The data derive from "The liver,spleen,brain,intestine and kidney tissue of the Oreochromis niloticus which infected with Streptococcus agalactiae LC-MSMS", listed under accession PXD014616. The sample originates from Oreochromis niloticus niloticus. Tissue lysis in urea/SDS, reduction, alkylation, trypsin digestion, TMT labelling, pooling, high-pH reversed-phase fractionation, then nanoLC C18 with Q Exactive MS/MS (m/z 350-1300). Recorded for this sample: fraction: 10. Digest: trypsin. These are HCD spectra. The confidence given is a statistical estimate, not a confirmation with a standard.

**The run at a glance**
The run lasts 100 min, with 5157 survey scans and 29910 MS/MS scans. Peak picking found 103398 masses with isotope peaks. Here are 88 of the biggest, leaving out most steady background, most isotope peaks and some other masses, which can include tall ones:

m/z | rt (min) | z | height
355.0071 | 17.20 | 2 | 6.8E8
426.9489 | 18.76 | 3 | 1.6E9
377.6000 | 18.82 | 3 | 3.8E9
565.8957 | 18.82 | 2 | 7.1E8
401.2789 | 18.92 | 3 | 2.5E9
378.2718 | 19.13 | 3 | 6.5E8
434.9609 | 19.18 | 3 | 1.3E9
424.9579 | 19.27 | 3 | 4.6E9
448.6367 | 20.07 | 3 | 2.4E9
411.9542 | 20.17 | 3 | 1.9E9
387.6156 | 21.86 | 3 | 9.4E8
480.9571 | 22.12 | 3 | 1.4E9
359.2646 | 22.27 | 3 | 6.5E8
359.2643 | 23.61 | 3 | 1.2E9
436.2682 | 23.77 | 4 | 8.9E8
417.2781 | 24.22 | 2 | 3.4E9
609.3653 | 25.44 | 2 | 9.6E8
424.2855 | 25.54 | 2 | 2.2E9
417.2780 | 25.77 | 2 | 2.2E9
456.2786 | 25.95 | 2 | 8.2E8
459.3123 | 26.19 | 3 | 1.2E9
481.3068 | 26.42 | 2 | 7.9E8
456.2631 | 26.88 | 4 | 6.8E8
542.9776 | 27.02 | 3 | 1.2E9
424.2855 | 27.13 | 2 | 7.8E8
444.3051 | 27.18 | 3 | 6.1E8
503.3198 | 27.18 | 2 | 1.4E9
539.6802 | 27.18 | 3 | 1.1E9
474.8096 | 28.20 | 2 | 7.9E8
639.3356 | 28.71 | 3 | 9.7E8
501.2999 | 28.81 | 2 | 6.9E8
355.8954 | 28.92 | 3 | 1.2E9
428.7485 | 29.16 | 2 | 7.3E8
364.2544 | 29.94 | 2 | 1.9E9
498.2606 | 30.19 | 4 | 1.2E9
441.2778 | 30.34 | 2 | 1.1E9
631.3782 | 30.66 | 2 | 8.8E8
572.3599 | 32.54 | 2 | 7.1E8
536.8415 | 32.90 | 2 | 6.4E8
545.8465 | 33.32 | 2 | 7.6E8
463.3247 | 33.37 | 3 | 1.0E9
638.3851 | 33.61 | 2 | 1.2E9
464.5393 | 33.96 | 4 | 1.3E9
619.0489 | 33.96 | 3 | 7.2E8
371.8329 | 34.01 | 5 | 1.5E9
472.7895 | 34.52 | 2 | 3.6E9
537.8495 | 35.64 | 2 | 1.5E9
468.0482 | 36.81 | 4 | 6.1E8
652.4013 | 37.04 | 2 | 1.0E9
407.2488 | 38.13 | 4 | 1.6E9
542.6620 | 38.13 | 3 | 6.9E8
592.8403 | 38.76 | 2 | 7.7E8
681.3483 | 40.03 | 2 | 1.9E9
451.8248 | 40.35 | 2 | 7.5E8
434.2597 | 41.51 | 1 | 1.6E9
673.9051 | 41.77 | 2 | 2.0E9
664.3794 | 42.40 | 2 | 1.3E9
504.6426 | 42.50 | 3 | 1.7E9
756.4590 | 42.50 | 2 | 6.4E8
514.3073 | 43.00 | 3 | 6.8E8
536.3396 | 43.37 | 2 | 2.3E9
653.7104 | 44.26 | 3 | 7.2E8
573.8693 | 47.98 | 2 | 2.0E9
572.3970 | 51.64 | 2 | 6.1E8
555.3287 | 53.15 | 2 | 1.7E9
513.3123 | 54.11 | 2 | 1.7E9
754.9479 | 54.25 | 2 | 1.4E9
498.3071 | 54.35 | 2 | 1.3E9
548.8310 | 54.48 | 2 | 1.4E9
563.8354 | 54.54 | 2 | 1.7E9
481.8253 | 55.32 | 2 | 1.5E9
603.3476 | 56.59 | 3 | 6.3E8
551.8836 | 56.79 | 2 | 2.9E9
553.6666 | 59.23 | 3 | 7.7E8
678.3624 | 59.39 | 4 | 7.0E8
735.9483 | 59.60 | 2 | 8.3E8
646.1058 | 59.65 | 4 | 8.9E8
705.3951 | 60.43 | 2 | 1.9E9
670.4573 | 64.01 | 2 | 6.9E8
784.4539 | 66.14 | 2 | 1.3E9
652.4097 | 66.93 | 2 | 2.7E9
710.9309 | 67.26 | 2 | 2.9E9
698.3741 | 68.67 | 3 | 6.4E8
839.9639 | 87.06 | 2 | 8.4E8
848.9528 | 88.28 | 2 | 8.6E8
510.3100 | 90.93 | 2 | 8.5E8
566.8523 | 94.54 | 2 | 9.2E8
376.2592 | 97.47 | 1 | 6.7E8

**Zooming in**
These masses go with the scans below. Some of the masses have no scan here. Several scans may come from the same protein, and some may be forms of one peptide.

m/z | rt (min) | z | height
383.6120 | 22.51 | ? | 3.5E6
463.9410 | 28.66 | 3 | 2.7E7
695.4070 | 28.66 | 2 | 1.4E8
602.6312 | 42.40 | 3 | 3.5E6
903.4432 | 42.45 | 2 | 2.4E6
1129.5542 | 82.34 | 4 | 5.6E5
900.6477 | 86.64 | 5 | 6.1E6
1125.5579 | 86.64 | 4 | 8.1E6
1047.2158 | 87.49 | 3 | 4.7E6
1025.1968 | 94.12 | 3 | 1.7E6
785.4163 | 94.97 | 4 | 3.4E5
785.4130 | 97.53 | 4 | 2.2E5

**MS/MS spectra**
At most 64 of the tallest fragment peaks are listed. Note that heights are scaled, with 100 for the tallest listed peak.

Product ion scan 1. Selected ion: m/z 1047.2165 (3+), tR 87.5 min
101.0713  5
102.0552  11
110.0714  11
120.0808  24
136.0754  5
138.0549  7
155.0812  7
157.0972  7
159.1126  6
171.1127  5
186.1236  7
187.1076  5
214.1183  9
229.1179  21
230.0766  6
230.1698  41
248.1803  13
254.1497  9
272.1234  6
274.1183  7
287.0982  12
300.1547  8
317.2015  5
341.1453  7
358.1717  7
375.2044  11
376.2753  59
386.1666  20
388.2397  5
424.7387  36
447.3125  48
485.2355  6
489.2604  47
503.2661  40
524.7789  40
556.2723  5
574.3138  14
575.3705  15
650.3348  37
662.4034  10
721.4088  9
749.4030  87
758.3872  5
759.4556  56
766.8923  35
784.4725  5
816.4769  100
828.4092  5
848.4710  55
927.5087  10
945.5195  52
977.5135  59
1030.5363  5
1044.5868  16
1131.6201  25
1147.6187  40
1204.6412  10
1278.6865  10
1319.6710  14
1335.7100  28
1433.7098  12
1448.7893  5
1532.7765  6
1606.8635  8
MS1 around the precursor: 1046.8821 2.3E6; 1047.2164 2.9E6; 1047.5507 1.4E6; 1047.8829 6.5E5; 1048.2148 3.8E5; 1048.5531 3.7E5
Proposed peptides:
#1 (+229.16)-SADFVVEAVGDNVGTLGFSVEGPSQAK(+229.16) as its M+1 isotope: 99%
Identified fragments: y6 816.4769, b5 749.4030, b7 977.5135, y1 376.2753, y5 759.4556, b6 848.4710, y7 945.5195, y2 447.3125, cleaved tag 230.1698, b9 1147.6187, b3 503.2661, b4 650.3348, y11 1335.7100, y9 1131.6201, imm F 120.0808, int(VE) 229.1179, int(VGDN) 386.1666, y8 1044.5868, y3 575.3705, b11 1319.6710, b12 1433.7098, int(GDN) 287.0982, imm E 102.0552, y10 1278.6865, y7-H2O 927.5087, y4 662.4034, b10 1204.6412, int(NV) 214.1183, a5 721.4088, int(VEA) 300.1547, y14 1606.8635, int(GP) 155.0812, int(NV-CO) 186.1236, int(VG) 157.0972, b13 1532.7765, int(SV-CO) 159.1126, int(VGD) 272.1234, int(DN) 230.0766, y12 1448.7893, imm Q 101.0713, int(SV) 187.1076, int(AV) 171.1127, b1 317.2015, b8-H2O 1030.5363, b2 388.2397

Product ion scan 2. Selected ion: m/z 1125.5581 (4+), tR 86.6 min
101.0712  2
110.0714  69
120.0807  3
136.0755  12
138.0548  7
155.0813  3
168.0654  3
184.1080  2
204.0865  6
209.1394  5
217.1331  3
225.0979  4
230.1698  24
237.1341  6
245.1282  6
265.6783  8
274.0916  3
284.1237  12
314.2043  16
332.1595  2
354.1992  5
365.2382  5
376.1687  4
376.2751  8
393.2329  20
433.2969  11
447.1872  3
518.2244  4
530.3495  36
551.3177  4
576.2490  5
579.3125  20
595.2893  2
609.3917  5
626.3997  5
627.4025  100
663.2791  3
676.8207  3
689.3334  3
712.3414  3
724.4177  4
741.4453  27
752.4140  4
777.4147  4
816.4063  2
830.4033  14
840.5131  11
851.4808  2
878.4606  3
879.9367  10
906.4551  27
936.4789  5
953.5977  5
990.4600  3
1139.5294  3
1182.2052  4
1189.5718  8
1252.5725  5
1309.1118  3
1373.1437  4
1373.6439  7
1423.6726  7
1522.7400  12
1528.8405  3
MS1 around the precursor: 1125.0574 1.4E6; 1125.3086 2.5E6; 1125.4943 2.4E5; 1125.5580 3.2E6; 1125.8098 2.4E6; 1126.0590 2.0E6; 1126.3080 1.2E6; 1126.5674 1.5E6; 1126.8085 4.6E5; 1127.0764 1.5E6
Proposed peptides:
#1 (+229.16)-YWPTEPGEYAVHVLC(+57.02)NNEDIQHSPFMAEIVNPPGK(+229.16) as its M+2 isotope: 98%
Identified fragments: y4 627.4025, imm H 110.0714, y3 530.3495, b5 906.4551, y5 741.4453, cleaved tag 230.1698, b2 579.3125, b1 393.2329, y4++ 314.2043, b12++ 830.4033, int(EPG) 284.1237, imm Y 136.0755, b11 1522.7400, y2 433.2969, y6 840.5131, b13++ 879.9367, b8 1189.5718, y1 376.2751, y3++ 265.6783, b21++ isotope 1373.6439, b10 1423.6726, int(PF) 245.1282, int(VH) 237.1341, int(PFMAE) 576.2490, y4-H2O 609.3917, int(VH-CO) 209.1394, b19++ 1252.5725, a1 365.2382, b14++ 936.4789, y7 953.5977, b28+++ 1182.2052, a2 551.3177, int(HS) 225.0979, y5-NH3 724.4177, b21++ 1373.1437, b4 777.4147, int(PGEYA) 518.2244, int(PFM) 376.1687, imm F 120.0807, int(PG) 155.0813, int(PF-CO) 217.1331, b23+++ 990.4600, int(PGEY) 447.1872, a5 878.4606, y12 1528.8405, int(PFMAEI) 689.3334, b20++ 1309.1118, imm Q 101.0712, int(SPF) 332.1595

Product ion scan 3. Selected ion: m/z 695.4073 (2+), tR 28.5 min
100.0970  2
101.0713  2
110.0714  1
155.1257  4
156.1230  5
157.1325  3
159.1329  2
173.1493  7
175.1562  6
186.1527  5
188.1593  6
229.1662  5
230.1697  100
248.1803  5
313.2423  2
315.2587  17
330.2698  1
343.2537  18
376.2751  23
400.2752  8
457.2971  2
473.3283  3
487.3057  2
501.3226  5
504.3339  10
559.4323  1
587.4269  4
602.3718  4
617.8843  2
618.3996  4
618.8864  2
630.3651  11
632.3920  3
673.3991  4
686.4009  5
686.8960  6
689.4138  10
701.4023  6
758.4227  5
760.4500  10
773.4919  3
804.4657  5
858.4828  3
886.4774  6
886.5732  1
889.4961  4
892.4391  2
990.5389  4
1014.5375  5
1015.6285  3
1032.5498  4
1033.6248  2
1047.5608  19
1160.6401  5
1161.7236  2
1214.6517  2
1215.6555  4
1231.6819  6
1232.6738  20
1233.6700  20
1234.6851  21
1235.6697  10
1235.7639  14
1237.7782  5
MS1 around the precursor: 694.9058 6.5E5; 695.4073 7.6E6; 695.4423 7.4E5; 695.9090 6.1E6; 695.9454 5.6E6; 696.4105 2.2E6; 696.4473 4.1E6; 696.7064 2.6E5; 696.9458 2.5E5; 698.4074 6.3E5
Proposed peptides:
#1 (+229.16)-IGTEAGQQK(+229.16): 99%
Identified fragments: cleaved tag 230.1697, y1 376.2751, y8 1047.5608, b1 343.2537, a1 315.2587, b4 630.3651, y4 689.4138, y5 760.4500, y2 504.3339, b2 400.2752, precursor-NH3++ 686.8960, b5 701.4023, b7 886.4774, b3 501.3226, precursor-H2O++ 686.4009, b8 1014.5375, b6 758.4227, y7 990.5389, a4 602.3718, y6 889.4961, a7 858.4828, a3 473.3283, y3 632.3920, y2-NH3 487.3057, imm Q 101.0713

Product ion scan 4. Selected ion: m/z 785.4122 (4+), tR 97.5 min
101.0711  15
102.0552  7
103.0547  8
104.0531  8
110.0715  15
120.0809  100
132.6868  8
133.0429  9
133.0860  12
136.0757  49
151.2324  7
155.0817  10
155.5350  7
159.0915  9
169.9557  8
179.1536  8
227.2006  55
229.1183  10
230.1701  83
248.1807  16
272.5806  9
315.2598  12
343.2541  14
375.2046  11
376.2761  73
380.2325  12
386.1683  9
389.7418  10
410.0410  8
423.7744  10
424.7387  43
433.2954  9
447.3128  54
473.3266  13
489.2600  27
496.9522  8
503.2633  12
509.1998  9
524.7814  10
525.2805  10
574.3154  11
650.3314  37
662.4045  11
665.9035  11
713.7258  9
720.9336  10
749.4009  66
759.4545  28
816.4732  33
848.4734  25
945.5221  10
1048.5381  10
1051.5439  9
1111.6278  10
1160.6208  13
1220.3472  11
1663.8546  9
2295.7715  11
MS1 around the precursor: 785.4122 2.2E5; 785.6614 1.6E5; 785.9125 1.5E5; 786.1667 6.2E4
Proposed peptides:
#1 (+229.16)-SADFVVEAVGDNVGTLGFSVEGPSQAK(+229.16): 90%
Identified fragments: imm F 120.0809, cleaved tag 230.1701, y1 376.2761, b5 749.4009, y2 447.3128, b4 650.3314, y6 816.4732, y5 759.4545, b6 848.4734, imm Q 101.0711, b3 503.2633, y5++ 380.2325, y4 662.4045, y7 945.5221, int(VE) 229.1183, int(GP) 155.0817, b8 1048.5381, int(VGDN) 386.1683, imm E 102.0552

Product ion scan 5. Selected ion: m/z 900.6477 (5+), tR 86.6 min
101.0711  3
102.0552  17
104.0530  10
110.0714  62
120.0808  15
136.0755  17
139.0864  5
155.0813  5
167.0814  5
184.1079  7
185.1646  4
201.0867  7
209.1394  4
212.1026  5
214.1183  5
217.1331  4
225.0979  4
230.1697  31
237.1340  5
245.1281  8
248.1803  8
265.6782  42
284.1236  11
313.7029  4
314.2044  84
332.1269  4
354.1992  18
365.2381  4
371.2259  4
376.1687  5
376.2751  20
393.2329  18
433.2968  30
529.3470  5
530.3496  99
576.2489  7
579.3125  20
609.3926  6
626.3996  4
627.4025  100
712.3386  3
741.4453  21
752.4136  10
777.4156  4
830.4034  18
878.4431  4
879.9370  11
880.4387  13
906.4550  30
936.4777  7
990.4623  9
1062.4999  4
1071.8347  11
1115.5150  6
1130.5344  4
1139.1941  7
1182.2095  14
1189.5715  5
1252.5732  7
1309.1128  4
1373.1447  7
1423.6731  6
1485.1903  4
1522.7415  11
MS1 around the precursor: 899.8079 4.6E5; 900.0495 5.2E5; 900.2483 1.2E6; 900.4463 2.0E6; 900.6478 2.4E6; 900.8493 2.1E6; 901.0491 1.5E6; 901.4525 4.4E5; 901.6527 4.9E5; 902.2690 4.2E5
Proposed peptides:
#1 (+229.16)-YWPTEPGEYAVHVLC(+57.02)NNEDIQHSPFMAEIVNPPGK(+229.16) as its M+2 isotope: 99%
Identified fragments: y4 627.4025, y3 530.3496, y4++ 314.2044, imm H 110.0714, y3++ 265.6782, cleaved tag 230.1697, b5 906.4550, y2 433.2968, y5 741.4453, y1 376.2751, b2 579.3125, b12++ 830.4034, b1 393.2329, imm E 102.0552, imm Y 136.0755, imm F 120.0808, b28+++ 1182.2095, b13++ isotope 880.4387, int(EPG) 284.1236, b11 1522.7415, b25+++ 1071.8347, b13++ 879.9370, imm M 104.0530, b23+++ 990.4623, int(PF) 245.1281, b19++ 1252.5732, b14++ 936.4777, b21++ 1373.1447, int(NP-CO) 184.1079, int(PFMAE) 576.2489, b27+++ 1139.1941, int(AE) 201.0867, b26+++ 1115.5150, b10 1423.6731, y4-H2O 609.3926, b8 1189.5715, int(NP) 212.1026, int(VH) 237.1340, int(VN) 214.1183, int(PFM) 376.1687, int(PG) 155.0813, y5++ 371.2259, int(VH-CO) 209.1394, a1 365.2381, b20++ 1309.1128, b4 777.4156, b17++ 1130.5344, int(PF-CO) 217.1331, int(HS) 225.0979, b23++ 1485.1903, int(MAE) 332.1269, imm Q 101.0711

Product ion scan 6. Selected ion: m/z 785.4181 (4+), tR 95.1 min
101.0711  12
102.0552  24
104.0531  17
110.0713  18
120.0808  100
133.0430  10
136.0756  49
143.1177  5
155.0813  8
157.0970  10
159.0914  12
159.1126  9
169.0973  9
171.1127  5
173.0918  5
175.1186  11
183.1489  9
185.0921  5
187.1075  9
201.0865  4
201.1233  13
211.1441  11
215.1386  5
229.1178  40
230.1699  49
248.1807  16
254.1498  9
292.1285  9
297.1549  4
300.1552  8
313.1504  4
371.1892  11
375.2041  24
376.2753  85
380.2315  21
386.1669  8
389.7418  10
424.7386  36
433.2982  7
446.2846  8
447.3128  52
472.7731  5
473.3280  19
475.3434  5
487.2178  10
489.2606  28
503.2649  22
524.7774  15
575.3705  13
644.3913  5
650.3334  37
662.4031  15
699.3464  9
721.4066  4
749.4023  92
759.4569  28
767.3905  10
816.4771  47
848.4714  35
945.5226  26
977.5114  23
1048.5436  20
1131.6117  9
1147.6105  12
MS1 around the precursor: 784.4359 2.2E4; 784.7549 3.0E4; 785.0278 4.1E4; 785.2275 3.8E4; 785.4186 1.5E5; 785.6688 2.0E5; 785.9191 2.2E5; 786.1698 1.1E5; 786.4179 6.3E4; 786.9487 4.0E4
The same precursor as scan 4, but 2 min earlier. Recurring here: that scan's b8, y1, y2, y4, y5, y5++, y6 and y7.
Proposed peptides:
#1 (+229.16)-SADFVVEAVGDNVGTLGFSVEGPSQAK(+229.16): 99%
Identified fragments: imm F 120.0808, b5 749.4023, y1 376.2753, y2 447.3128, cleaved tag 230.1699, y6 816.4771, int(VE) 229.1178, b4 650.3334, b6 848.4714, y5 759.4569, y7 945.5226, imm E 102.0552, b7 977.5114, b3 503.2649, y5++ 380.2315, b8 1048.5436, y4 662.4031, int(VE-CO) 201.1233, y3 575.3705, b9 1147.6105, imm Q 101.0711, int(VG) 157.0970, y9 1131.6117, int(SV) 187.1075, int(SV-H2O) 169.0973, int(SV-CO) 159.1126, int(GFS) 292.1285, int(GP) 155.0813, int(VEA) 300.1552, int(VGDN) 386.1669, int(AV-CO) 143.1177, int(AV) 171.1127, int(PS) 185.0921, int(TL) 215.1386, y4-H2O 644.3913, int(EA-CO) 173.0918, a5 721.4066, int(PSQ) 313.1504, int(EA) 201.0865

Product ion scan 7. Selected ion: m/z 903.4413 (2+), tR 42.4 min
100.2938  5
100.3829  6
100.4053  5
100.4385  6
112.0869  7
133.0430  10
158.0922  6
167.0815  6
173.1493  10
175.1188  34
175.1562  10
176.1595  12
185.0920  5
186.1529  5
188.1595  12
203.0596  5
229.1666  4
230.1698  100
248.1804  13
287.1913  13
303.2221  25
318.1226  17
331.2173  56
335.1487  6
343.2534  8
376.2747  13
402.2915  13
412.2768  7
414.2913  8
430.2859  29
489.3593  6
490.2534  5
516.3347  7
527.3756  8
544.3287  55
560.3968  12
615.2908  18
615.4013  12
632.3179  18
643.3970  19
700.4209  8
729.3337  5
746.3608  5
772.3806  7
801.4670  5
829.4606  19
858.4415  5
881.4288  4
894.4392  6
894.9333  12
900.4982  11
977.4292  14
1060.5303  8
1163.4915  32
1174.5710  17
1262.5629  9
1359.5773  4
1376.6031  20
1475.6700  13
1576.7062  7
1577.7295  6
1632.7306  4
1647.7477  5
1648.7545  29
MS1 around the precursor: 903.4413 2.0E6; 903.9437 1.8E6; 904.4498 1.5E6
Proposed peptides:
#1 (+229.16)-TVNVGEAC(+57.02)NPSLC(+57.02)R: 99%
Identified fragments: cleaved tag 230.1698, b1 331.2173, b3 544.3287, y1 175.1188, y10 1163.4915, b2 430.2859, a1 303.2221, y12 1376.6031, b4 643.3970, b6 829.4606, y5 632.3179, y5-NH3 615.2908, b9 1174.5710, y2-NH3 318.1226, y8 977.4292, a2 402.2915, y13 1475.6700, precursor-NH3++ 894.9333, a4 615.4013, b7 900.4982, imm C(cam) 133.0430, y11 1262.5629, b5 700.4209, b8 1060.5303, a3 516.3347, imm R-NH3 112.0869, b2-H2O 412.2768, y2 335.1487, y1-NH3 158.0922, precursor-H2O++ 894.4392, int(PS-H2O) 167.0815, y6 746.3608, a6 801.4670, y6-NH3 729.3337, int(PS) 185.0920, y12-NH3 1359.5773

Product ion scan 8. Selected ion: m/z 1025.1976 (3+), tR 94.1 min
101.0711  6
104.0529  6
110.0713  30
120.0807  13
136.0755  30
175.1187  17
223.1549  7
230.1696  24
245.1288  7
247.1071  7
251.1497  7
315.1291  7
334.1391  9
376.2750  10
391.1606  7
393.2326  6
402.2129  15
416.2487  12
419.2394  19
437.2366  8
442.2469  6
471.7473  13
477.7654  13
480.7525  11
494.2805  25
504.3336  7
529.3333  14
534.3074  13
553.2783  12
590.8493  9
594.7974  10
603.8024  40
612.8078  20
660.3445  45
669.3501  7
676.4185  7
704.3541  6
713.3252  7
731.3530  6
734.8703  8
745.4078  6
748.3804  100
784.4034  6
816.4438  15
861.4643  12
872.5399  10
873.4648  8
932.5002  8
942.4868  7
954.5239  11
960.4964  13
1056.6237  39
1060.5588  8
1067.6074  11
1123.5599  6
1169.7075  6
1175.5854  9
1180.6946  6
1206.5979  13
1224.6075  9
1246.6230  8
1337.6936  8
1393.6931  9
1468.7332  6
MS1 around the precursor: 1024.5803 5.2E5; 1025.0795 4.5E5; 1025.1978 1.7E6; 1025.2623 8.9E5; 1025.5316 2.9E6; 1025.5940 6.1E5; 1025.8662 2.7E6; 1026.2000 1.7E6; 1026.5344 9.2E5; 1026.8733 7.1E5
Proposed peptides:
#1 (+229.16)-YTPPGAGSYTIMVLFADQAIPMTPFR: 99%
Identified fragments: y6 748.3804, imm Y 136.0755, b2 494.2805, cleaved tag 230.1696, y3 419.2394, y1 175.1187, y3-NH3 402.2129, b6 816.4438, b8 960.4964, b10-H2O 1206.5979, imm F 120.0807, y7 861.4643, int(FAD) 334.1391, b10 1224.6075, y12 1393.6931, y10 1175.5854, b7 873.4648, y9 1060.5588, y11 1246.6230, b11 1337.6936, y8 932.5002, int(PF) 245.1288, int(ADQ) 315.1291, b8-H2O 942.4868, imm M 104.0529, b12 1468.7332, b1 393.2326, y6-NH3 731.3530, imm Q 101.0711, b5 745.4078, b9 1123.5599
Looks chimeric with: (+229.16)-WLPAGEALLQMITIHLPSPVTAQK(+229.16)/3 at m/z 1024.93, with y1 376.2750, y2 504.3336, b2 529.3333, y4 676.4185, y6 872.5399, b7 954.5239, y8 1056.6237, b8 1067.6074, y9 1169.7075, b9 1180.6946

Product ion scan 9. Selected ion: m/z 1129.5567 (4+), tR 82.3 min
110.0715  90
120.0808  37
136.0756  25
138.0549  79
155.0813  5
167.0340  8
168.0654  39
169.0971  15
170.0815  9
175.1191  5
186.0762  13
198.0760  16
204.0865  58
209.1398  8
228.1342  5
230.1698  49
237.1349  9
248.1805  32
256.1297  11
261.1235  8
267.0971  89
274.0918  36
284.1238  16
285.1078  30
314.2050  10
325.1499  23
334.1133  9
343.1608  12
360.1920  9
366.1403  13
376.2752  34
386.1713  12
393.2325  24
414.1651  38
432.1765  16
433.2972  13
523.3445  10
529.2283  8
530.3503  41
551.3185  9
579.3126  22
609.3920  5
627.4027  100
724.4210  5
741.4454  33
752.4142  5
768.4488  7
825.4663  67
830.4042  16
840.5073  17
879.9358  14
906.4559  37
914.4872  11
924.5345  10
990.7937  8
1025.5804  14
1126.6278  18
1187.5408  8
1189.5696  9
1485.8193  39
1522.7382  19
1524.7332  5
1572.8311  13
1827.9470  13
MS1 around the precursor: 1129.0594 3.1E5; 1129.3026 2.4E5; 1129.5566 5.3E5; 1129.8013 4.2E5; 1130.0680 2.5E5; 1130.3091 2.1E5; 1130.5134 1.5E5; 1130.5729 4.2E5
Proposed peptides:
#1 (+229.16)-YWPTEPGEYAVHVLC(+57.02)NNEDIQHSPFM(+15.99)AEIVNPPGK(+229.16) as its M+2 isotope: 65%
#2 (+229.16)-YWPTEPGEYAVHVLC(+57.02)NNEDIQHSP(+15.99)FMAEIVNPPGK(+229.16) as its M+2 isotope: 10%
Positional isomers that this scan does not fully resolve.
Identified fragments (first sequence): y4 627.4027, imm H 110.0715, cleaved tag 230.1698, y3 530.3503, b5 906.4559, imm F 120.0808, y1 376.2752, y5 741.4454, imm Y 136.0756, b1 393.2325, b2 579.3126, b11 1522.7382, y6 840.5073, int(EPG) 284.1238, b12++ 830.4042, b13++ 879.9358, y2 433.2972, y4++ 314.2050, b8 1189.5696, a2 551.3185, b28+++ 1187.5408, y5-NH3 724.4210, y4-H2O 609.3920

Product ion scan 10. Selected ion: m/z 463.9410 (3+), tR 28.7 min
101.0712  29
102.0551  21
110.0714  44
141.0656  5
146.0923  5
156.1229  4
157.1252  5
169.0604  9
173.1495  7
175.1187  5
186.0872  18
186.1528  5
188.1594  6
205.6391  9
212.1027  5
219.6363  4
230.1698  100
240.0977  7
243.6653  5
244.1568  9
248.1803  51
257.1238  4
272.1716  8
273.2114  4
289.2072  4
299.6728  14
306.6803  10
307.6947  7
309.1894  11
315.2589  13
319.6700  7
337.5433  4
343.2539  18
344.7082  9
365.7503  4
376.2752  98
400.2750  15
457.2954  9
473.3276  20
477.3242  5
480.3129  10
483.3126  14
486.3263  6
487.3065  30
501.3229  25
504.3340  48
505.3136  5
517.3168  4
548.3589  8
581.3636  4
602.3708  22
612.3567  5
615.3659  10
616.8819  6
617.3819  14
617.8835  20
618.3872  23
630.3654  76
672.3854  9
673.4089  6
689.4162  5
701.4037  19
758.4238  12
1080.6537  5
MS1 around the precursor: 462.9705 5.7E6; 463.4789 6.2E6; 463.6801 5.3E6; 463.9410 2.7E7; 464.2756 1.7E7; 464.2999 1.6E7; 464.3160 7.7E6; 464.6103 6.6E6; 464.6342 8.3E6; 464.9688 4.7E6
The same neutral mass as scan 3, in a different charge state and at about the same time. Recurring here: that scan's b2, b3, b4, b5, b6, y1, y2 and y4.
Proposed peptides:
#1 (+229.16)-IGTEAGQQK(+229.16): 99%
Identified fragments: cleaved tag 230.1698, y1 376.2752, b4 630.3654, y2 504.3340, y2-NH3 487.3065, imm Q 101.0712, b3 501.3229, a4 602.3708, imm E 102.0551, a3 473.3276, b5 701.4037, b1 343.2539, int(GQ) 186.0872, b2 400.2750, b3-H2O 483.3126, a1 315.2589, b6 758.4238, y3-NH3 615.3659, y2-NH3++ 244.1568, y4-NH3 672.3854, a5 673.4089, y2-H2O 486.3263, b4-H2O 612.3567, y4 689.4162, int(QQ) 257.1238

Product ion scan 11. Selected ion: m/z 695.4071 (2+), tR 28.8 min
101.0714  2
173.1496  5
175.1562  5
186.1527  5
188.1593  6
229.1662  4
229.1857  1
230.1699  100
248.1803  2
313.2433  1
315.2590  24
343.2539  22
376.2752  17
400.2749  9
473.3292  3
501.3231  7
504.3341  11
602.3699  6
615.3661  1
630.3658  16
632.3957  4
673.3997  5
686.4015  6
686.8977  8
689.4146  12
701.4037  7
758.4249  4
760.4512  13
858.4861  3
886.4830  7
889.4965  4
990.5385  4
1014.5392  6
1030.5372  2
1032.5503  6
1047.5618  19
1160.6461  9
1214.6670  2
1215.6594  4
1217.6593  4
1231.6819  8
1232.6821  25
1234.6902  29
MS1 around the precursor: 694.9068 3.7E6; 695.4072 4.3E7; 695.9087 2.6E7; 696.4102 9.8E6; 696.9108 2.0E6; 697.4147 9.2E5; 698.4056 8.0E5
The same precursor as scan 3 and at about the same time. Shared peaks include scan 3's y1, y2, y3, y4, y5, y6, y7 and y8.
Proposed peptides:
#1 (+229.16)-IGTEAGQQK(+229.16): 99%
Identified fragments: cleaved tag 230.1699, a1 315.2590, b1 343.2539, y8 1047.5618, y1 376.2752, b4 630.3658, y5 760.4512, y4 689.4146, y2 504.3341, b2 400.2749, precursor-NH3++ 686.8977, b3 501.3231, b7 886.4830, b5 701.4037, precursor-H2O++ 686.4015, a4 602.3699, b8 1014.5392, y7 990.5385, b6 758.4249, y3 632.3957, y6 889.4965, a7 858.4861, a3 473.3292, y8-NH3 1030.5372, imm Q 101.0714, y3-NH3 615.3661

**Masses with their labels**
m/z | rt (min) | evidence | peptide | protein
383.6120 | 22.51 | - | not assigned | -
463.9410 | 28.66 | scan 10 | (+229.16)-IGTEAGQQK(+229.16) | flna
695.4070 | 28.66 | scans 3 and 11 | (+229.16)-IGTEAGQQK(+229.16) | flna
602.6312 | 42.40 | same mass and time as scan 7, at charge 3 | (+229.16)-TVNVGEAC(+57.02)NPSLC(+57.02)R | flna
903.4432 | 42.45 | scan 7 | (+229.16)-TVNVGEAC(+57.02)NPSLC(+57.02)R | flna
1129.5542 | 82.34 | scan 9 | (+229.16)-YWPTEPGEYAVHVLC(+57.02)NNEDIQHSPFM(+15.99)AEIVNPPGK(+229.16) as its M+2 isotope (uncertain) | flna, if the peptide is right
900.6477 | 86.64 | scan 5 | (+229.16)-YWPTEPGEYAVHVLC(+57.02)NNEDIQHSPFMAEIVNPPGK(+229.16) as its M+2 isotope | flna
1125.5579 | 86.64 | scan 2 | (+229.16)-YWPTEPGEYAVHVLC(+57.02)NNEDIQHSPFMAEIVNPPGK(+229.16) as its M+2 isotope | flna
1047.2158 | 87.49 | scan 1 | (+229.16)-SADFVVEAVGDNVGTLGFSVEGPSQAK(+229.16) as its M+1 isotope | flna
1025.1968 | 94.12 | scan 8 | (+229.16)-YTPPGAGSYTIMVLFADQAIPMTPFR | flna
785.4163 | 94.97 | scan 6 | (+229.16)-SADFVVEAVGDNVGTLGFSVEGPSQAK(+229.16) | flna
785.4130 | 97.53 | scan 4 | (+229.16)-SADFVVEAVGDNVGTLGFSVEGPSQAK(+229.16) | flna

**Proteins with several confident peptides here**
- Scans 1, 2, 3, 4, 5, 6, 7, 8, 10 and 11: 5 peptides of Filamin A (flna, I3KN85). These scans cover residues 471-484, 571-579, 595-621, 636-670 and 840-865 of its 2502 residues. Scan 9 may belong here too.